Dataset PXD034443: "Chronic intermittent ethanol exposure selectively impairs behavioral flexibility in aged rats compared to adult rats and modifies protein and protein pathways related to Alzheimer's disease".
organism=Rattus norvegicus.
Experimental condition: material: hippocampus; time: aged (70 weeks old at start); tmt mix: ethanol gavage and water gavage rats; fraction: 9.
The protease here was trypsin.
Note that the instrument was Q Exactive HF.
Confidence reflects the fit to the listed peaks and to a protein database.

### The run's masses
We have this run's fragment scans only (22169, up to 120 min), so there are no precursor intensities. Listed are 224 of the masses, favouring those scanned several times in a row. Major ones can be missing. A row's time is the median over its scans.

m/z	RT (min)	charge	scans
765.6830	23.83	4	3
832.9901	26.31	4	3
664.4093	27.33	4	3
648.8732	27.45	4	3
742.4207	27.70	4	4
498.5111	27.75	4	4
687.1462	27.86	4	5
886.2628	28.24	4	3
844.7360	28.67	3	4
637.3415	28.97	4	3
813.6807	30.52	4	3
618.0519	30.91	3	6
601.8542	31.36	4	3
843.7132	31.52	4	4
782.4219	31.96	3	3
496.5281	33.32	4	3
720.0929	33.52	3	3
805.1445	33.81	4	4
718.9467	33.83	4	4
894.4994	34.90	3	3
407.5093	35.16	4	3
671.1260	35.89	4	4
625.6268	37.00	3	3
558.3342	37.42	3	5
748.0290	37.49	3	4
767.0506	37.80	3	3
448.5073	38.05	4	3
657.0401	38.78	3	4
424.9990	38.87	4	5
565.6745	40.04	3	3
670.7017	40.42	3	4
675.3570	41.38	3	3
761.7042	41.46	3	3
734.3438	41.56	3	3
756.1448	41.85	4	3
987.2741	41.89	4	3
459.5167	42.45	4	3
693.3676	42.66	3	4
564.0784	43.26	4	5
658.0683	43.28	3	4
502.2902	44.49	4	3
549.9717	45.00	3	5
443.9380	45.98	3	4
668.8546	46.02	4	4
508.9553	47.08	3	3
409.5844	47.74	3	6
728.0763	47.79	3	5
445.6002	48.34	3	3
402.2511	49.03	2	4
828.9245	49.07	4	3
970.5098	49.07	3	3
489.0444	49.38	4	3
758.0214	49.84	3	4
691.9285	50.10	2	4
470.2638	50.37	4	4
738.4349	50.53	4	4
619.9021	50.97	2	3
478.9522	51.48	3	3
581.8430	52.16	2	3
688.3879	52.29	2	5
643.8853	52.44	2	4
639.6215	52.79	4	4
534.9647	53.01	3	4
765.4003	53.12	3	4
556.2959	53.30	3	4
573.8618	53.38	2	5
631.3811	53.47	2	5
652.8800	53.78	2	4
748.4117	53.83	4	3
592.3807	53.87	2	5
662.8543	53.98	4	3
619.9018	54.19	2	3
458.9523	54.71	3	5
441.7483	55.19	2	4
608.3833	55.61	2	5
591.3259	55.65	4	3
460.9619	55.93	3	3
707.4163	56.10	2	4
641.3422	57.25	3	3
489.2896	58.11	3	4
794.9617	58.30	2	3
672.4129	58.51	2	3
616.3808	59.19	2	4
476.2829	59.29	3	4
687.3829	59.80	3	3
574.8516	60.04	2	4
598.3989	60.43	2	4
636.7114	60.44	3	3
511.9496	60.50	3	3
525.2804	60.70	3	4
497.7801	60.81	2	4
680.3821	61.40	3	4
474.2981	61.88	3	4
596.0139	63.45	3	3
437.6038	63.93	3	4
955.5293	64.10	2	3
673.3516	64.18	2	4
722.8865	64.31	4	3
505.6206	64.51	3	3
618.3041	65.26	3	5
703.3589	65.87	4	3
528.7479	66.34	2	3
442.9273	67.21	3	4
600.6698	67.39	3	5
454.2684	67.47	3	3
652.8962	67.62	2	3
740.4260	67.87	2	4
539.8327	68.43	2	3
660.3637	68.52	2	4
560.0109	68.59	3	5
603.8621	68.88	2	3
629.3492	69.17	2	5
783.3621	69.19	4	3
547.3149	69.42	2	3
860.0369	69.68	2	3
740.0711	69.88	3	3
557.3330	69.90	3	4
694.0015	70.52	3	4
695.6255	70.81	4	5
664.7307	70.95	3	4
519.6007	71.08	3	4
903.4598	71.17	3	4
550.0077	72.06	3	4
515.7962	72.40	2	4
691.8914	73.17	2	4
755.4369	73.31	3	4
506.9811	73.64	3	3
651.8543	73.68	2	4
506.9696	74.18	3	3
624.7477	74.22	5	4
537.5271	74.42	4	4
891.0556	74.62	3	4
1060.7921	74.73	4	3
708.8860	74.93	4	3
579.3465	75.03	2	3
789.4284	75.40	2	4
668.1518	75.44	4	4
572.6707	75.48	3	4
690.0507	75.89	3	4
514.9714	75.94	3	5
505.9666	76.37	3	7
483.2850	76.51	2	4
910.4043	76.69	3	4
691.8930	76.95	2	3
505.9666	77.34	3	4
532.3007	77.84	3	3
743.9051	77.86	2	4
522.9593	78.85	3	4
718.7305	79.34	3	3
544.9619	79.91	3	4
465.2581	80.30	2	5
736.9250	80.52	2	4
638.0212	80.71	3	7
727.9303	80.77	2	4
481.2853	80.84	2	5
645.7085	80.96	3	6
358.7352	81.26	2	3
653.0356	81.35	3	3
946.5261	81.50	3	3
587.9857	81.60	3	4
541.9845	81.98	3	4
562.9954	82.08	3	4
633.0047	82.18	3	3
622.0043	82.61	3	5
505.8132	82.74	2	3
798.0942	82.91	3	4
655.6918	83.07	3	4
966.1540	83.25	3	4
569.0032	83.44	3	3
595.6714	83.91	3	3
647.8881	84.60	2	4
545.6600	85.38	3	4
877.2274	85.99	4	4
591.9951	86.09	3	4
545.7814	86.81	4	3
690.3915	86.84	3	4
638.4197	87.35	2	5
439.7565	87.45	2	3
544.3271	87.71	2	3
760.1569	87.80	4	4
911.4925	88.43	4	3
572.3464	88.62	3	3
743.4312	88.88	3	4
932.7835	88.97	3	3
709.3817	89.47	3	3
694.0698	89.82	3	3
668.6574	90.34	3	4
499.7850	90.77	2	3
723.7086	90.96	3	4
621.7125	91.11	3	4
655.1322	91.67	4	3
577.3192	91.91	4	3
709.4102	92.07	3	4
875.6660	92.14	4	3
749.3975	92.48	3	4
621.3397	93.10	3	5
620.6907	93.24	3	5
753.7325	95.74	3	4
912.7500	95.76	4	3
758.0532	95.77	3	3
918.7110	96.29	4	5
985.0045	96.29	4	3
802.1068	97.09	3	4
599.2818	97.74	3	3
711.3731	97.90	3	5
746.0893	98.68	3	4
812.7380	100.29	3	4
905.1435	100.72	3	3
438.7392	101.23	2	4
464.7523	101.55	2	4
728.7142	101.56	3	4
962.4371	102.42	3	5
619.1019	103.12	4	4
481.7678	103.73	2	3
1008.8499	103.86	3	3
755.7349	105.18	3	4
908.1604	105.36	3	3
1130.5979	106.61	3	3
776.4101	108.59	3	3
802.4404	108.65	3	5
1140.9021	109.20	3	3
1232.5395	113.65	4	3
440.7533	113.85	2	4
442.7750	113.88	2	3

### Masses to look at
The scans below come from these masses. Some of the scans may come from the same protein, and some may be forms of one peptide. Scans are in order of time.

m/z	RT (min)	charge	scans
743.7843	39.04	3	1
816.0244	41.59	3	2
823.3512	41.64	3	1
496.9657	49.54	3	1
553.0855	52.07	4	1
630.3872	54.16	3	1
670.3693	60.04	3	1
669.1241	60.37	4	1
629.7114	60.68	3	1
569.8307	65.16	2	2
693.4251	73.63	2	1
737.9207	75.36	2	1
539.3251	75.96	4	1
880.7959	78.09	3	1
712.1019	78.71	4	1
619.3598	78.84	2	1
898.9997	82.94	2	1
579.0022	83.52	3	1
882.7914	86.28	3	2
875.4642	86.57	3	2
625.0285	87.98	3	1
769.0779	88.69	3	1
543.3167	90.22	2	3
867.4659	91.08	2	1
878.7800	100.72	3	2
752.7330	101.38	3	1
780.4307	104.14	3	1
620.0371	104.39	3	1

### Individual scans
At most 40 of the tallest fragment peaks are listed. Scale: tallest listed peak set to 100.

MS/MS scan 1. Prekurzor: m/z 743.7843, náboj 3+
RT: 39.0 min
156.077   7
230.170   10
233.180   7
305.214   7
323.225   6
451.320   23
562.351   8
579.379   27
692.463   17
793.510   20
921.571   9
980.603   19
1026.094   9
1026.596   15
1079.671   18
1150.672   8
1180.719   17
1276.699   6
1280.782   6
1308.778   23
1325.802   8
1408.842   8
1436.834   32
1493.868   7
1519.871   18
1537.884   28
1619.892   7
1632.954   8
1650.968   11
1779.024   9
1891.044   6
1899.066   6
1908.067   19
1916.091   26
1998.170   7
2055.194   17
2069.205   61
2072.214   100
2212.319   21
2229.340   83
Annotation: y1 (451.320) | y2 (579.379) | y3 (692.463) | y4 (793.510) | y5 (921.571) | y7 (1150.672) | b4 (980.603) | b5 (1079.671) | b6 (1180.719) | b7 (1308.778) | b8 (1436.834) | b9 (1537.884) | b10 (1650.968) | b11 (1779.024) | y2-NH3 (562.351) | b9-H2O (1519.871) | b10-H2O (1632.954) | a7 (1280.782) | a8 (1408.842) | parent (2229.340) | tag ion (305.214)
Putative peptide: (+304.21)-GK(+304.21)GEVTQQTIQK(+304.21)
Conf.: confident

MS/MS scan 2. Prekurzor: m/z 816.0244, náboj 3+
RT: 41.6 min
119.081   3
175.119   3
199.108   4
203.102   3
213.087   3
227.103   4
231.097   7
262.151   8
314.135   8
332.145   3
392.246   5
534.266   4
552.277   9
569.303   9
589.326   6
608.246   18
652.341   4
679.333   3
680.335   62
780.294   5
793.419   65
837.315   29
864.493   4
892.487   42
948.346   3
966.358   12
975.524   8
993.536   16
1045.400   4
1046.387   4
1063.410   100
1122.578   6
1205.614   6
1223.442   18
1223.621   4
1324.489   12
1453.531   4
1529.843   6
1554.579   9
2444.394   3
Annotation: y1 (175.119) | y2 (262.151) | y5 (608.246) | y7 (780.294) | y8 (837.315) | y9 (966.358) | y10 (1063.410) | y11 (1223.442) | y12 (1324.489) | y13 (1453.531) | y14 (1554.579) | b1 (392.246) | b2 (552.277) | b3 (680.335) | b4 (793.419) | b5 (892.487) | b6 (993.536) | b7 (1122.578) | b8 (1223.621) | y9-H2O (948.346) | y10-H2O (1045.400) | y10-NH3 (1046.387) | b2-H2O (534.266) | b6-H2O (975.524) | b8-H2O (1205.614) | a3 (652.341) | a5 (864.493) | PE-CO internal (199.108) | TE-CO internal (203.102) | TE-H2O internal (213.087) | PE internal (227.103) | TE internal (231.097) | TET-H2O internal (314.135) | TET internal (332.145)
Putative peptide: (+304.21)-SC(+57.02)QLVTETC(+57.02)PEGGDC(+57.02)GESR
Conf.: confident

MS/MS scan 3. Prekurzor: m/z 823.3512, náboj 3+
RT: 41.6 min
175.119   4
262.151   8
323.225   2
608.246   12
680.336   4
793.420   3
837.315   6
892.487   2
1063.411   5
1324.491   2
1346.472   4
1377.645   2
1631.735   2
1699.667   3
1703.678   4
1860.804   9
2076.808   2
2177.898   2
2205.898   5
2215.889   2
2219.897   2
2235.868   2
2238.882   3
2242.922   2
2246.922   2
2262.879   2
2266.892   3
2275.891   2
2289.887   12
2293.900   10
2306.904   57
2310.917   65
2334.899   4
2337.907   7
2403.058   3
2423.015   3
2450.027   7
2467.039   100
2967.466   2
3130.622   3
Relative to scan 2, this peptide measures about 21.98 Da heavier. Recurring here: scan 2's b4, b5, y1, y2, y5, y8, y10 and y12.
Annotation: y1 (175.119) | y2 (262.151) | y5 (608.246) | y8 (837.315) | y10 (1063.411) | y12 (1324.491) | y18 (2076.808) | b3 (680.336) | b4 (793.420) | b5 (892.487) | b11 (1631.735) | b14 (1860.804)
Putative peptide: (+304.21)-SC(+57.02)QLVTETC(+57.02)PEGGDC(+57.02)GESR plus a sodium ion in place of a proton (+21.982 Da), site not determined
Conf.: fairly confident

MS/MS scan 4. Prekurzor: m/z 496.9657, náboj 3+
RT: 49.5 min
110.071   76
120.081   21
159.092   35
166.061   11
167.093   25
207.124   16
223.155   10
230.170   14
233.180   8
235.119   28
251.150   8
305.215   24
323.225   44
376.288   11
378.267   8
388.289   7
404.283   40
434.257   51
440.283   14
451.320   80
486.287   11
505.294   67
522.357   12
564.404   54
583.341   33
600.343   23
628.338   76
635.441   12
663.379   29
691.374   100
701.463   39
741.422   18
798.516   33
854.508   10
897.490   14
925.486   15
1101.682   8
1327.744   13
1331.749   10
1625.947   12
Annotation: y1 (451.320) | y2 (564.404) | y3 (701.463) | y4 (798.516) | b1 (434.257) | b2 (505.294) | b3 (691.374) | b5 (925.486) | a3 (663.379) | a5 (897.490) | PH-CO internal (207.124) | HI-CO internal (223.155) | PH internal (235.119) | HI internal (251.150) | imm(H) (110.071) | imm(W) (159.092) | tag ion (305.215)
Putative peptide: (+304.21)-EAWPHIK(+304.21)
Conf.: confident

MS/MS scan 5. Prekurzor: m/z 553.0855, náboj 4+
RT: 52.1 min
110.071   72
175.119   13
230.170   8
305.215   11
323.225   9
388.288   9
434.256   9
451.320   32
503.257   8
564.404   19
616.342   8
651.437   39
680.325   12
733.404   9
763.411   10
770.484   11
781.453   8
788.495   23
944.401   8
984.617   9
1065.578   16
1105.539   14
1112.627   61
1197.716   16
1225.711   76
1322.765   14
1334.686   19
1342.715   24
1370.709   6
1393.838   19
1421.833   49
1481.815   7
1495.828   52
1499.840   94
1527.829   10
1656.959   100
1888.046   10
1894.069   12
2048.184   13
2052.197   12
Annotation: y1 (451.320) | y2 (564.404) | y3 (651.437) | y4 (788.495) | y6 (984.617) | b1 (434.256) | b3 (680.325) | b4 (1112.627) | b5 (1225.711) | b6 (1322.765) | b7 (1421.833) | y4-H2O (770.484) | a5 (1197.716) | a7 (1393.838) | imm(H) (110.071) | tag ion (305.215)
Putative peptide: (+304.21)-EMDK(+304.21)LPVHSIK(+304.21)
Conf.: confident

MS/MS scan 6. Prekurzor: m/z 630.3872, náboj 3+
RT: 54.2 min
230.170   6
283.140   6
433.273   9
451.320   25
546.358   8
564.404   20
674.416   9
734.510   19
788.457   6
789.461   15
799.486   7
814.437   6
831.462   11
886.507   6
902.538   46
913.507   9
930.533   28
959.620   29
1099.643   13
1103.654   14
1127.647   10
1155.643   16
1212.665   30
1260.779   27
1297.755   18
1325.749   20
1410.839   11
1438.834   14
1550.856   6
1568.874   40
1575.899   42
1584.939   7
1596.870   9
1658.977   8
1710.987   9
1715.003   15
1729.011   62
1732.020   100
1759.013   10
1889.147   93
Annotation: y1 (451.320) | y2 (564.404) | y4 (734.510) | y6 (959.620) | b5 (831.462) | b6 (930.533) | b8 (1155.643) | b9 (1212.665) | b10 (1325.749) | b11 (1438.834) | b5-NH3 (814.437) | b6-NH3 (913.507) | a6 (902.538) | a8 (1127.647) | a10 (1297.755) | a11 (1410.839) | parent (1889.147) | PQG internal (283.140)
Putative peptide: (+304.21)-DRGPTVPQGLLK(+304.21)
Conf.: confident

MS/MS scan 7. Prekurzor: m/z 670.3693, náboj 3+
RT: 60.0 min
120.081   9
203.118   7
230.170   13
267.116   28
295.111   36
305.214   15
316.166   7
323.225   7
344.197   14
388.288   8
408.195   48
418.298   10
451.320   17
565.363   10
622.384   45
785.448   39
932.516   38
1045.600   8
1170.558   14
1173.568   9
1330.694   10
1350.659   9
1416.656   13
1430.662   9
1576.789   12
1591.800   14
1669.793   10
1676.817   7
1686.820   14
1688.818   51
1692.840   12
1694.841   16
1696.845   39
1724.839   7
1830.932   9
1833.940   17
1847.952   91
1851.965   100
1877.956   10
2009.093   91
Annotation: y1 (451.320) | y2 (565.363) | y9 (1350.659) | y12 (1591.800) | b1 (418.298) | b10 (1330.694) | parent (2009.093) | tag ion (305.214)
Putative peptide: (+304.21)-LAAVTYNGVDNNK(+304.21) and a sodium ion in place of a proton (+21.982 Da), position not fixed by the fragments
Conf.: doubtful

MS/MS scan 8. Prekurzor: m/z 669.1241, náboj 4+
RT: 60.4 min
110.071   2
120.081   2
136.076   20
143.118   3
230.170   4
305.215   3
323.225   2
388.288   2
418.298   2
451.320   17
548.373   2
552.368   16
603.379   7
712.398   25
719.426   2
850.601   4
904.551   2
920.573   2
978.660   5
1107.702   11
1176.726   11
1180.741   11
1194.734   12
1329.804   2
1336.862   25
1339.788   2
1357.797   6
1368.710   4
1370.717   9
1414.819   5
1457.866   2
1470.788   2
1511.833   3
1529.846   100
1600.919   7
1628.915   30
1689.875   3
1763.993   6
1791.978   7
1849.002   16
Annotation: y1 (451.320) | y2 (552.368) | y3 (712.398) | b2 (850.601) | b3 (978.660) | b4 (1107.702) | b5 (1194.734) | b6 (1357.797) | b7 (1414.819) | b8 (1529.846) | b9 (1628.915) | b10 (1791.978) | b11 (1849.002) | b5-H2O (1176.726) | b6-H2O (1339.788) | b8-H2O (1511.833) | a6 (1329.804) | a9 (1600.919) | a10 (1763.993) | imm(Y) (136.076) | tag ion (305.215)
Putative peptide: (+304.21)-K(+304.21)IQESYGDVYGIC(+57.02)TK(+304.21)
Conf.: confident

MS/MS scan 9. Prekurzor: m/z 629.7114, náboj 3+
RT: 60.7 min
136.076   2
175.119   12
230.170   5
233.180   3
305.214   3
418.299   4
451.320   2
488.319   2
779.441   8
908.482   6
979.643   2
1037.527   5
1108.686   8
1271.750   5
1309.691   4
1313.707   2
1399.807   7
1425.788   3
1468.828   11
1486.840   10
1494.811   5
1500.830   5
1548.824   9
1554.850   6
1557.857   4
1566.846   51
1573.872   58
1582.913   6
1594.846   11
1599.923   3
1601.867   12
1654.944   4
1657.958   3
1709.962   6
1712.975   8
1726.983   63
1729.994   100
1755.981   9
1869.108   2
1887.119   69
Annotation: y1 (175.119) | y4 (488.319) | y6 (779.441) | y7 (908.482) | y8 (1037.527) | b1 (418.299) | b3 (979.643) | b4 (1108.686) | b5 (1271.750) | b6 (1399.807) | b7 (1486.840) | b8 (1599.923) | b7-H2O (1468.828) | parent (1887.119) | imm(Y) (136.076) | tag ion (305.214)
Putative peptide: (+304.21)-LK(+304.21)EEYQSLIR
Conf.: confident

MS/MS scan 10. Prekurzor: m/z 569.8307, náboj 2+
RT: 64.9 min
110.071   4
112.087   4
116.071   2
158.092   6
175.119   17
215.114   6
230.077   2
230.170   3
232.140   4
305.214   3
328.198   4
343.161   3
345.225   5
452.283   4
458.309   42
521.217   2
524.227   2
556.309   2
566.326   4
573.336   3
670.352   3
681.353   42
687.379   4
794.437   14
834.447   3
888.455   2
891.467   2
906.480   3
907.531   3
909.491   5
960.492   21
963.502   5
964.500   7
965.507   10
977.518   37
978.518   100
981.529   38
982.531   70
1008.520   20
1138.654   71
Annotation: y1 (175.119) | y2 (232.140) | y3 (345.225) | y4 (458.309) | y5 (573.336) | y6 (687.379) | b1 (452.283) | b2 (566.326) | b3 (681.353) | b4 (794.437) | y1-NH3 (158.092) | y2-NH3 (215.114) | y3-NH3 (328.198) | y5-NH3 (556.309) | y6-NH3 (670.352) | parent (1138.654) | NDI internal (343.161) | imm(R-NH3) (112.087) | tag ion (305.214)
Putative peptide: (+304.21)-FNDILGR
Conf.: confident

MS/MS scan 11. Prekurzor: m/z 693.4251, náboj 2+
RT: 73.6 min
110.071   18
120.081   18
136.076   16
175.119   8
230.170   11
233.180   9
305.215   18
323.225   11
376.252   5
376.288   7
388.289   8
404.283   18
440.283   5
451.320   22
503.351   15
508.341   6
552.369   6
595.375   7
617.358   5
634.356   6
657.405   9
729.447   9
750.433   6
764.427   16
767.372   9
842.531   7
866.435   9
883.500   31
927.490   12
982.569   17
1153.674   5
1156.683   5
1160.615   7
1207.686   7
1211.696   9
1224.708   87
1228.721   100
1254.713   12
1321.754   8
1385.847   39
Annotation: y1 (175.119) | y7 (657.405) | y9 (883.500) | y10 (982.569) | b1 (404.283) | b2 (503.351) | b4 (729.447) | b5 (842.531) | a1 (376.288) | parent (1385.847) | tag ion (305.215)
Putative peptide: (+304.21)-VVPEILAAGGR
Conf.: confident

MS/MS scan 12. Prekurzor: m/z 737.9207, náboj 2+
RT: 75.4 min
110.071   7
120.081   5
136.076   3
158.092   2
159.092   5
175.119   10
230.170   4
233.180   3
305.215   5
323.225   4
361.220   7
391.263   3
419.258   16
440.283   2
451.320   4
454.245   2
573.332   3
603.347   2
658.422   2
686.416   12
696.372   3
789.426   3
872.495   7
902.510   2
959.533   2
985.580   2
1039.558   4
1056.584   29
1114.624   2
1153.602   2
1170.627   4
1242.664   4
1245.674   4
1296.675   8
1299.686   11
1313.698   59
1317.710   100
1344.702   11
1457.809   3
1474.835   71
Annotation: y1 (175.119) | y3 (361.220) | y5 (603.347) | y6 (789.426) | y7 (902.510) | y8 (959.533) | y9 (1056.584) | b1 (419.258) | b3 (573.332) | b4 (686.416) | b5 (872.495) | b6 (985.580) | b7 (1114.624) | y1-NH3 (158.092) | y9-NH3 (1039.558) | a1 (391.263) | a4 (658.422) | parent (1474.835) | PGLW internal (454.245) | PGLWLE internal (696.372) | imm(W) (159.092) | tag ion (305.215)
Putative peptide: (+304.21)-NPGLWLESVR
Conf.: confident

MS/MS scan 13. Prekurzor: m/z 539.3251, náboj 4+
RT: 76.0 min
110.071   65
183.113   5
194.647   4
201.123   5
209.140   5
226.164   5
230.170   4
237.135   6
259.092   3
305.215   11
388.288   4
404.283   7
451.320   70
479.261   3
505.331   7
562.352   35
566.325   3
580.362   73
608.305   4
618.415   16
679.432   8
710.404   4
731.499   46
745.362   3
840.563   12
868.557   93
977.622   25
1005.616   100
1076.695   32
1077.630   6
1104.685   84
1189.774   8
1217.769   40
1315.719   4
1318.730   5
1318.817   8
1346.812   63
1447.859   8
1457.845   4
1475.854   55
Annotation: y1 (451.320) | y1^2 (226.164) | y2 (580.362) | y3 (679.432) | b1 (404.283) | b2 (505.331) | b3 (618.415) | b4 (731.499) | b5 (868.557) | b6 (1005.616) | b7 (1104.685) | b8 (1217.769) | b9 (1346.812) | b10 (1475.854) | y2-H2O (562.352) | b10-H2O (1457.845) | a5 (840.563) | a6 (977.622) | a7 (1076.695) | a8 (1189.774) | a9 (1318.817) | a10 (1447.859) | HV-CO internal (209.140) | HV internal (237.135) | EE internal (259.092) | HVLE internal (479.261) | imm(H) (110.071) | tag ion (305.215)
Putative peptide: (+304.21)-VTLLHHVLEEVEK(+304.21)
Conf.: confident

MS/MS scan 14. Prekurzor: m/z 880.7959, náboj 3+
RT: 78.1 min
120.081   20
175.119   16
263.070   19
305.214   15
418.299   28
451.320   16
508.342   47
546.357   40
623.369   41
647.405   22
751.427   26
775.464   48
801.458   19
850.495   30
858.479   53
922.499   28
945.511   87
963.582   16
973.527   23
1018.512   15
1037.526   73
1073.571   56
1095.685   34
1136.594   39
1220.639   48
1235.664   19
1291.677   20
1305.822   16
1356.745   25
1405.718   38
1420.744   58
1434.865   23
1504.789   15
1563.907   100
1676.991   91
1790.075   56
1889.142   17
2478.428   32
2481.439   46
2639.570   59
Annotation: y1 (175.119) | y8 (801.458) | y9 (858.479) | y10 (945.511) | y11 (1073.571) | y12 (1220.639) | y13 (1291.677) | y14 (1405.718) | y15 (1504.789) | b1 (418.299) | b2 (546.357) | b3 (647.405) | b4 (775.464) | b5 (922.499) | b6 (1037.526) | b7 (1136.594) | b8 (1235.664) | b10 (1420.744) | b6-CH4SO (973.527) | b10-CH4SO (1356.745) | M(+15.99)D internal (263.070) | imm(F) (120.081) | tag ion (305.214)
Putative peptide: (+304.21)-IQTQM(+15.99)DVVNAFQSGGSIQGALR
Conf.: confident

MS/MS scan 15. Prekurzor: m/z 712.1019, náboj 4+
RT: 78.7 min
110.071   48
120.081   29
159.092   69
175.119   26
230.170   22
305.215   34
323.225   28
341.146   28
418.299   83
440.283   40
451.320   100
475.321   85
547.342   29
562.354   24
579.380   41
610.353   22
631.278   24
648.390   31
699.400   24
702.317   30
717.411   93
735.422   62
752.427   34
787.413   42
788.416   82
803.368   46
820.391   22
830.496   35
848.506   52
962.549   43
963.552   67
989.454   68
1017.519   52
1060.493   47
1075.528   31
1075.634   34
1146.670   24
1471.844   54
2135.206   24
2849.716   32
Annotation: y1 (175.119) | y6 (787.413) | b1 (418.299) | b2 (475.321) | b7 (1017.519) | tag ion (305.215)
Putative peptide: (+304.21)-LGPQDSDPTEANLESAEPELC(+57.02)IR
Conf.: tentative

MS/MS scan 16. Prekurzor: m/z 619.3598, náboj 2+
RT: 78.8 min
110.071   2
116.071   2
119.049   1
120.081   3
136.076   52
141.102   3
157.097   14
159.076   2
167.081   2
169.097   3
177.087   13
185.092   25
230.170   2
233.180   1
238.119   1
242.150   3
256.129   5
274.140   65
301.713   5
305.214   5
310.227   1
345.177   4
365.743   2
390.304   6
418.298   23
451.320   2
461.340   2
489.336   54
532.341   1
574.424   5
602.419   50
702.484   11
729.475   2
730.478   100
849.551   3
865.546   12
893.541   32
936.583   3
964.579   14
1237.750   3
Annotation: y2 (177.087) | y3 (274.140) | y4 (345.177) | b1 (418.298) | b2 (489.336) | b3 (602.419) | b4 (730.478) | b5 (893.541) | b6 (964.579) | y2-H2O (159.076) | y3-H2O (256.129) | a1 (390.304) | a2 (461.340) | a3 (574.424) | a4 (702.484) | a5 (865.546) | a6 (936.583) | AP-CO internal (141.102) | PS-CO internal (157.097) | PS-H2O internal (167.081) | AP internal (169.097) | PS internal (185.092) | LQ internal (242.150) | imm(Y) (136.076) | tag ion (305.214)
Putative peptide: (+304.21)-LALQYAPSA
Conf.: confident

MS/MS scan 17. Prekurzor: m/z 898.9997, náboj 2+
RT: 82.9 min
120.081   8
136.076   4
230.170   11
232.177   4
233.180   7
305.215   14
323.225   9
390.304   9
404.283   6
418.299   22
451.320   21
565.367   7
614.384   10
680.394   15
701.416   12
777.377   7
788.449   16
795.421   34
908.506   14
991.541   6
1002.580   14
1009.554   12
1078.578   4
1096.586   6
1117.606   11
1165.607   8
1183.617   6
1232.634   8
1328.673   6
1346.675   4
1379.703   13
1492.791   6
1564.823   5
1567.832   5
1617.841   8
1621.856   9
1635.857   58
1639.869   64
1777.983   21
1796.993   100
Annotation: y1 (451.320) | y2 (614.384) | y3 (701.416) | y4 (788.449) | y6 (1002.580) | y7 (1117.606) | y8 (1232.634) | y9 (1379.703) | b1 (418.299) | b2 (565.367) | b3 (680.394) | b4 (795.421) | b5 (908.506) | b6 (1009.554) | b7 (1096.586) | b8 (1183.617) | b9 (1346.675) | b6-H2O (991.541) | b7-H2O (1078.578) | b8-H2O (1165.607) | b9-H2O (1328.673) | a1 (390.304) | parent (1796.993) | imm(F) (120.081) | imm(Y) (136.076) | tag ion (305.215)
Putative peptide: (+304.21)-LFDDLTSSYK(+304.21)
Conf.: confident

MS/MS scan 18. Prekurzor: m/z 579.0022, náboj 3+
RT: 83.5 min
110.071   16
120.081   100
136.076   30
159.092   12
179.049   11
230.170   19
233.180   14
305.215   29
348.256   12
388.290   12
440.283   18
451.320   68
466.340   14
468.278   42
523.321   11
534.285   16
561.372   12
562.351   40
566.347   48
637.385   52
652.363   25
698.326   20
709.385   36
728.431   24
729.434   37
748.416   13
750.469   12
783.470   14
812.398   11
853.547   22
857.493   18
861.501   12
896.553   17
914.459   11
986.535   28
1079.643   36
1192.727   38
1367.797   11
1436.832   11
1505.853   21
Annotation: y1 (451.320) | y2 (566.347) | y3 (637.385) | y4 (750.469) | b1 (468.278) | b3 (728.431) | y5-H2O (861.501) | a1 (440.283) | imm(F) (120.081) | imm(Y) (136.076) | tag ion (305.215)
Putative peptide: (+304.21)-YIFQELADK(+304.21)
Conf.: confident

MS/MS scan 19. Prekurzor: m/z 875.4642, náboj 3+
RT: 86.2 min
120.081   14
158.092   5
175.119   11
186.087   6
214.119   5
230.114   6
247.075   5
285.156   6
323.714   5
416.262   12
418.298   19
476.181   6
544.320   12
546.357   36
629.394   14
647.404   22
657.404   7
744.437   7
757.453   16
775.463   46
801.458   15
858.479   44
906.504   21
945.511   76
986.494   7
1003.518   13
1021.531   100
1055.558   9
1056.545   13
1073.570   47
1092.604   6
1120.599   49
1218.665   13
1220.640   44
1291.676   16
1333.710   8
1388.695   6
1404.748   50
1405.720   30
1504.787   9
Against scan 14, the neutral mass is about 16.00 Da lighter. Recurring here: scan 14's y8, y9, y10, y11, y12, y13, y14 and y15. Shifted by that mass: that scan's b5 to 906.504, b6 to 1021.531, b7 to 1120.599, b10 to 1404.748.
Annotation: y1 (175.119) | y4 (416.262) | y5 (544.320) | y6 (657.404) | y7 (744.437) | y8 (801.458) | y9 (858.479) | y10 (945.511) | y11 (1073.570) | y12 (1220.640) | y13 (1291.676) | y14 (1405.720) | y15 (1504.787) | b1 (418.298) | b2 (546.357) | b3 (647.404) | b4 (775.463) | b5 (906.504) | b6 (1021.531) | b7 (1120.599) | b9 (1333.710) | b10 (1404.748) | y1-NH3 (158.092) | y11-H2O (1055.558) | y11-NH3 (1056.545) | y14-NH3 (1388.695) | b3-H2O (629.394) | b4-H2O (757.453) | b6-H2O (1003.518) | a7 (1092.604) | NA internal (186.087) | VN internal (214.119) | QT internal (230.114) | MD internal (247.075) | VNA internal (285.156) | TQMD internal (476.181) | imm(F) (120.081)
Putative peptide: (+304.21)-IQTQMDVVNAFQSGGSIQGALR
Conf.: confident

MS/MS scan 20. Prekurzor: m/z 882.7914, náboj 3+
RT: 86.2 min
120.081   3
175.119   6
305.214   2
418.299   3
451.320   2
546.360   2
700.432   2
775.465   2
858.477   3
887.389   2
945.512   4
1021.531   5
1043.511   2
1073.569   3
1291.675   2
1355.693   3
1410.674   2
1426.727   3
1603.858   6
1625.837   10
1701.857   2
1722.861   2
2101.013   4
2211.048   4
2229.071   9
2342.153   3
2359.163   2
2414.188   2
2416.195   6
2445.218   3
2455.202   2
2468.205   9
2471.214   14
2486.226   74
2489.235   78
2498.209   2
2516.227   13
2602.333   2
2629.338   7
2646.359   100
Relative to scan 19, this peptide measures about 21.98 Da heavier. The peaks in common include that scan's b1, b2, b4, y1, y9, y10, y11 and y13. Moved by the same mass: that scan's b6 to 1043.511, b9 to 1355.693, b10 to 1426.727.
Annotation: y1 (175.119) | y9 (858.477) | y10 (945.512) | y11 (1073.569) | y13 (1291.675) | y16 (1603.858) | y20 (2101.013) | y21 (2229.071) | b1 (418.299) | b2 (546.360) | b4 (775.465) | b6 (1043.511) | b9 (1355.693) | b10 (1426.727) | b12 (1701.857) | b20 (2359.163) | y17-H2O (1722.861) | y21-H2O (2211.048) | b20-NH3 (2342.153) | b21-NH3 (2455.202) | parent (2646.359) | imm(F) (120.081) | tag ion (305.214)
Putative peptide: (+304.21)-IQTQMDVVNAFQSGGSIQGALR, carrying a sodium ion in place of a proton (+21.982 Da) at an undetermined site
Conf.: fairly confident

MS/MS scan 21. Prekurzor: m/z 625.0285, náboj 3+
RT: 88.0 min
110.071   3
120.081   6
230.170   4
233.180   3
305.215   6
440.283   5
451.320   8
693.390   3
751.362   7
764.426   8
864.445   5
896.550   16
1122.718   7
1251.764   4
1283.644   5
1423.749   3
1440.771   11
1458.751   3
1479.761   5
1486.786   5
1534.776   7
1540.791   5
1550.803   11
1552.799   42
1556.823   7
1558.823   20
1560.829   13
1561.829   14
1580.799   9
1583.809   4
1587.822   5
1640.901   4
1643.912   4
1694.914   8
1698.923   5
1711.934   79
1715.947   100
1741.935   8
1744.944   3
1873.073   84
Annotation: nothing assigned
Putative peptide: unassigned

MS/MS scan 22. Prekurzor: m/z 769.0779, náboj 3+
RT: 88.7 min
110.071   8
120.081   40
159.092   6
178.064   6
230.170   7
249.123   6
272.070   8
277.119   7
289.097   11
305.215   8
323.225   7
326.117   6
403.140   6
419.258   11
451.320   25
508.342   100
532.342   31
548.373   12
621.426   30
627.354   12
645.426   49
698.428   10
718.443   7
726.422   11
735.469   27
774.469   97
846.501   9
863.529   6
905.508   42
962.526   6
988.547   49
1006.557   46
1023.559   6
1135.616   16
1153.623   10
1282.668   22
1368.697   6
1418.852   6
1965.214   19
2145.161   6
Annotation: y1 (451.320) | y2 (508.342) | y3 (621.426) | y4 (735.469) | y5 (863.529) | y6 (1023.559) | b1 (419.258) | b2 (532.342) | b3 (645.426) | b4 (774.469) | b5 (905.508) | b6 (1006.557) | b7 (1153.623) | b8 (1282.668) | y4-NH3 (718.443) | y5-NH3 (846.501) | b6-H2O (988.547) | b7-H2O (1135.616) | TF internal (249.123) | FE internal (277.119) | C(+57.02)Q internal (289.097) | C(+57.02)QN internal (403.140) | imm(F) (120.081) | tag ion (305.215)
Putative peptide: (+304.21)-NLLEMTFEC(+57.02)QNLGK(+304.21)
Conf.: confident

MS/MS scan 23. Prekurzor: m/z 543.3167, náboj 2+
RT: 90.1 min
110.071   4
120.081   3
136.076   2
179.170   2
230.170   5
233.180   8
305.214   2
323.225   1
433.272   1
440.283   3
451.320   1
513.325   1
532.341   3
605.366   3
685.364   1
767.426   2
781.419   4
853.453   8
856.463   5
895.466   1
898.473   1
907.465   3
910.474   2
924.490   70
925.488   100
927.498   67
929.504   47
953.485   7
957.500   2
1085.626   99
Annotation: nothing assigned
Putative peptide: no confident match

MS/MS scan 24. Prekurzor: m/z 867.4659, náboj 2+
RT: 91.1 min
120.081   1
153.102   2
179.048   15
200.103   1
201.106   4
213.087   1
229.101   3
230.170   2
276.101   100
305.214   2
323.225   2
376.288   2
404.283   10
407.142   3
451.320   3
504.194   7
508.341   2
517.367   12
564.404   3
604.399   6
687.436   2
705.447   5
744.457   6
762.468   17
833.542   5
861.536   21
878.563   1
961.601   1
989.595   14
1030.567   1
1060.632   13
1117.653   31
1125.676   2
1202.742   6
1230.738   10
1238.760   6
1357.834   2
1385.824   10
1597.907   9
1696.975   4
Annotation: y1 (179.048) | y2 (276.101) | y3 (407.142) | y4 (504.194) | b1 (404.283) | b2 (517.367) | b3 (604.399) | b4 (705.447) | b5 (762.468) | b6 (861.536) | b7 (989.595) | b8 (1060.632) | b9 (1117.653) | b10 (1230.738) | b4-H2O (687.436) | b5-H2O (744.457) | a1 (376.288) | a6 (833.542) | a7 (961.601) | a10 (1202.742) | QA internal (200.103) | PM-CO internal (201.106) | PM internal (229.101) | tag ion (305.214)
Putative peptide: (+304.21)-VISTGVQAGIPMPC(+57.02)
Conf.: confident

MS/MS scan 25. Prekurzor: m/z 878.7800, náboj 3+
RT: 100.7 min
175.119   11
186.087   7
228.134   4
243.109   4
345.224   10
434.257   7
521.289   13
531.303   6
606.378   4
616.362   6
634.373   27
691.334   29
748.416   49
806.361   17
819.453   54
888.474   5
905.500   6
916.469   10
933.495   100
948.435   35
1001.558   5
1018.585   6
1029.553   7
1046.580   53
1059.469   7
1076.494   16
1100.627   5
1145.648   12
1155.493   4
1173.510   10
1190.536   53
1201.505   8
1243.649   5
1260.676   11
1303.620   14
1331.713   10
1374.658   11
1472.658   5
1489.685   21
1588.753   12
Annotation: y1 (175.119) | y3 (345.224) | y4 (531.303) | y5 (691.334) | y6 (806.361) | y8 (948.435) | y9 (1076.494) | y10 (1190.536) | y11 (1303.620) | y12 (1374.658) | y13 (1489.685) | y14 (1588.753) | b1 (434.257) | b2 (521.289) | b3 (634.373) | b4 (748.416) | b5 (819.453) | b6 (933.495) | b7 (1046.580) | b8 (1145.648) | b9 (1260.676) | b10 (1331.713) | y9-NH3 (1059.469) | y10-NH3 (1173.510) | y13-NH3 (1472.658) | b3-H2O (616.362) | b6-NH3 (916.469) | b7-NH3 (1029.553) | b9-NH3 (1243.649) | a3 (606.378) | a6 (905.500) | a7 (1018.585) | NA internal (186.087) | LN internal (228.134) | NQ internal (243.109)
Putative peptide: (+304.21)-ESLNANIVDAINQAADC(+57.02)WGIR
Conf.: confident

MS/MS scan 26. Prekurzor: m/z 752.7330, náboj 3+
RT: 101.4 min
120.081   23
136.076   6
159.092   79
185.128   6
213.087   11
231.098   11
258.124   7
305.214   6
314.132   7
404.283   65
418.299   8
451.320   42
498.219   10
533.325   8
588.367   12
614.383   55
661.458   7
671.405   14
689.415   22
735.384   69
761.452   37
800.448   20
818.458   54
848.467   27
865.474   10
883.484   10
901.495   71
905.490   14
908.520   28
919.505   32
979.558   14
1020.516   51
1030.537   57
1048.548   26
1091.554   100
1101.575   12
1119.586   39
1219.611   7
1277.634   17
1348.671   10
Annotation: y1 (451.320) | y2 (614.383) | y3 (761.452) | y4 (908.520) | y5 (979.558) | b1 (418.299) | b2 (533.325) | b4 (735.384) | b5 (848.467) | b6 (905.490) | b7 (1020.516) | b8 (1091.554) | b9 (1277.634) | b10 (1348.671) | AW internal (258.124) | imm(F) (120.081) | imm(Y) (136.076) | imm(W) (159.092) | tag ion (305.214)
Putative peptide: (+304.21)-IDSDLGDAWAFFYK(+304.21)
Conf.: confident

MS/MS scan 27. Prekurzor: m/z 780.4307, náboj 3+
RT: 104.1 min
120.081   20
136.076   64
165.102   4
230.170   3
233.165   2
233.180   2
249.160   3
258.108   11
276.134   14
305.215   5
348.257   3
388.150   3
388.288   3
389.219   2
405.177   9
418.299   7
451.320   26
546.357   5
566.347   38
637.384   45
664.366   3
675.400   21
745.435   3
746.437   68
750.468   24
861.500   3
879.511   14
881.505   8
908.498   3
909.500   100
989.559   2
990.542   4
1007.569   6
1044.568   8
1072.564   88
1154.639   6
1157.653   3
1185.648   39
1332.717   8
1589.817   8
Against scan 18, this peptide measures about 604.29 Da heavier. Shared peaks include scan 18's y1, y2, y3 and y4. Shifted by that mass: that scan's b1 to 1072.564 (b6 here), b3 to 1332.717 (b8 here).
Annotation: y1 (451.320) | y2 (566.347) | y3 (637.384) | y4 (750.468) | y5 (879.511) | y6 (1007.569) | y7 (1154.639) | b1 (418.299) | b2 (546.357) | b3 (675.400) | b4 (746.437) | b5 (909.500) | b6 (1072.564) | b7 (1185.648) | b8 (1332.717) | b10 (1589.817) | y5-H2O (861.500) | y6-H2O (989.559) | y6-NH3 (990.542) | a5 (881.505) | a6 (1044.568) | a7 (1157.653) | QE internal (258.108) | FQ internal (276.134) | IFQ internal (389.219) | FQE internal (405.177) | imm(F) (120.081) | imm(Y) (136.076) | tag ion (305.215)
Putative peptide: (+304.21)-LQEAYYIFQELADK(+304.21)
Conf.: confident

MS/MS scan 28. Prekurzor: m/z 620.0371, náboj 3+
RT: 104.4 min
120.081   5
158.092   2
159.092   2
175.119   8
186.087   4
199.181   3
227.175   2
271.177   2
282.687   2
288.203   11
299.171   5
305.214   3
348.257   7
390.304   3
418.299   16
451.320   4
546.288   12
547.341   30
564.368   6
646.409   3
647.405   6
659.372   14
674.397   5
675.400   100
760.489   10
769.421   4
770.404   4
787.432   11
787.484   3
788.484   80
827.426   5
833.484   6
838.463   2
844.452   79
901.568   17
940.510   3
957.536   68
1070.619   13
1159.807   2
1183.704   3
Annotation: y1 (175.119) | y2 (288.203) | y4 (546.288) | y5 (659.372) | y6 (787.432) | y7 (844.452) | y8 (957.536) | y9 (1070.619) | y10 (1183.704) | b1 (418.299) | b2 (547.341) | b3 (675.400) | b4 (788.484) | b5 (901.568) | y1-NH3 (158.092) | y2-NH3 (271.177) | y6-H2O (769.421) | y6-NH3 (770.404) | y7-NH3 (827.426) | y8-NH3 (940.510) | a1 (390.304) | a3 (647.405) | a4 (760.489) | GQ internal (186.087) | LI-CO internal (199.181) | LI internal (227.175) | LGQ internal (299.171) | tag ion (305.214)
Putative peptide: (+304.21)-LEQLILGQLEELR
Conf.: confident

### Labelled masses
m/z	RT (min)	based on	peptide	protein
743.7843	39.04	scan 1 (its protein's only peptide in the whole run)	(+304.21)-GK(+304.21)GEVTQQTIQK(+304.21)	Ss18l1 (rests on one peptide)
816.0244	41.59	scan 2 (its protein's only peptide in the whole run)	(+304.21)-SC(+57.02)QLVTETC(+57.02)PEGGDC(+57.02)GESR	Astn1 (rests on one peptide)
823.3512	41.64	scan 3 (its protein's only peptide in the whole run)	(+304.21)-SC(+57.02)QLVTETC(+57.02)PEGGDC(+57.02)GESR with a sodium ion in place of a proton (+21.982 Da) (unlocalised)	Astn1 (rests on one peptide)
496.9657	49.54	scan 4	(+304.21)-EAWPHIK(+304.21)	Pgd
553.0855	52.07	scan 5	(+304.21)-EMDK(+304.21)LPVHSIK(+304.21)	Gtf3c4
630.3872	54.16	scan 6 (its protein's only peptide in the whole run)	(+304.21)-DRGPTVPQGLLK(+304.21)	Lrrc40 (rests on one peptide)
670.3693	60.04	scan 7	(+304.21)-LAAVTYNGVDNNK(+304.21) with a sodium ion in place of a proton (+21.982 Da) (unlocalised) (only a guess)	Septin7, if the peptide is right
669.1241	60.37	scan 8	(+304.21)-K(+304.21)IQESYGDVYGIC(+57.02)TK(+304.21)	Atp2b1
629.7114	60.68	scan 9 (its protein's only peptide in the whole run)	(+304.21)-LK(+304.21)EEYQSLIR	Ufc1 (rests on one peptide)
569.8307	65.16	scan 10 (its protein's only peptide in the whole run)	(+304.21)-FNDILGR	Csnk2a1 (rests on one peptide)
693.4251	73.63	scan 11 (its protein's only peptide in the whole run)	(+304.21)-VVPEILAAGGR	Eif2ak4 (rests on one peptide)
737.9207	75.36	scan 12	(+304.21)-NPGLWLESVR	Prpf6
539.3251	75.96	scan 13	(+304.21)-VTLLHHVLEEVEK(+304.21)	Inf2
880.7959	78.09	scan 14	(+304.21)-IQTQM(+15.99)DVVNAFQSGGSIQGALR	Atp2b1
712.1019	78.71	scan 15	(+304.21)-LGPQDSDPTEANLESAEPELC(+57.02)IR (uncertain)	Inf2, if the peptide is right
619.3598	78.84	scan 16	(+304.21)-LALQYAPSA	Coatomer subunit epsilon (A6KA60)
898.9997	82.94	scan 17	(+304.21)-LFDDLTSSYK(+304.21)	Ppp2r5a
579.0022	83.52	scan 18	(+304.21)-YIFQELADK(+304.21)	Coatomer subunit epsilon (A6KA60)
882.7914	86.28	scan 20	(+304.21)-IQTQMDVVNAFQSGGSIQGALR with a sodium ion in place of a proton (+21.982 Da) (unlocalised)	Atp2b1
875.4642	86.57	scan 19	(+304.21)-IQTQMDVVNAFQSGGSIQGALR	Atp2b1
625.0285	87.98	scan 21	unknown	-
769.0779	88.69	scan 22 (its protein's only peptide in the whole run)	(+304.21)-NLLEMTFEC(+57.02)QNLGK(+304.21)	Dennd5b (rests on one peptide)
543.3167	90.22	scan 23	unknown	-
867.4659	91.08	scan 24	(+304.21)-VISTGVQAGIPMPC(+57.02)	Pgd
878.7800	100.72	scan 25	(+304.21)-ESLNANIVDAINQAADC(+57.02)WGIR	Stoml2
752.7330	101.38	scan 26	(+304.21)-IDSDLGDAWAFFYK(+304.21)	Prpf6
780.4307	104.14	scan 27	(+304.21)-LQEAYYIFQELADK(+304.21)	Coatomer subunit epsilon (A6KA60)
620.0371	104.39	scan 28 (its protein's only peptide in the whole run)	(+304.21)-LEQLILGQLEELR	Kifc2 (rests on one peptide)

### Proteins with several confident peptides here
- Scans 4 and 24: 2 peptides of 6-phosphogluconate dehydrogenase, decarboxylating (Pgd, P85968). These scans cover residues 148-154 and 409-422 of its 483 residues.
- Scans 8, 14, 19 and 20: 2 peptides of Calcium-transporting ATPase (Atp2b1, A6IG74). These scans cover residues 48-62 and 1114-1135 of its 1249 residues.
- Scans 12 and 26: 2 peptides of Pre-mRNA-processing factor 6 (Prpf6, A1A5S1). These scans cover residues 776-785 and 870-883 of its 941 residues.
- Scans 16, 18 and 27: 3 peptides of Coatomer subunit epsilon (Cope_predicted, A6KA60). These scans cover residues 198-211 and 277-285 of its 285 residues.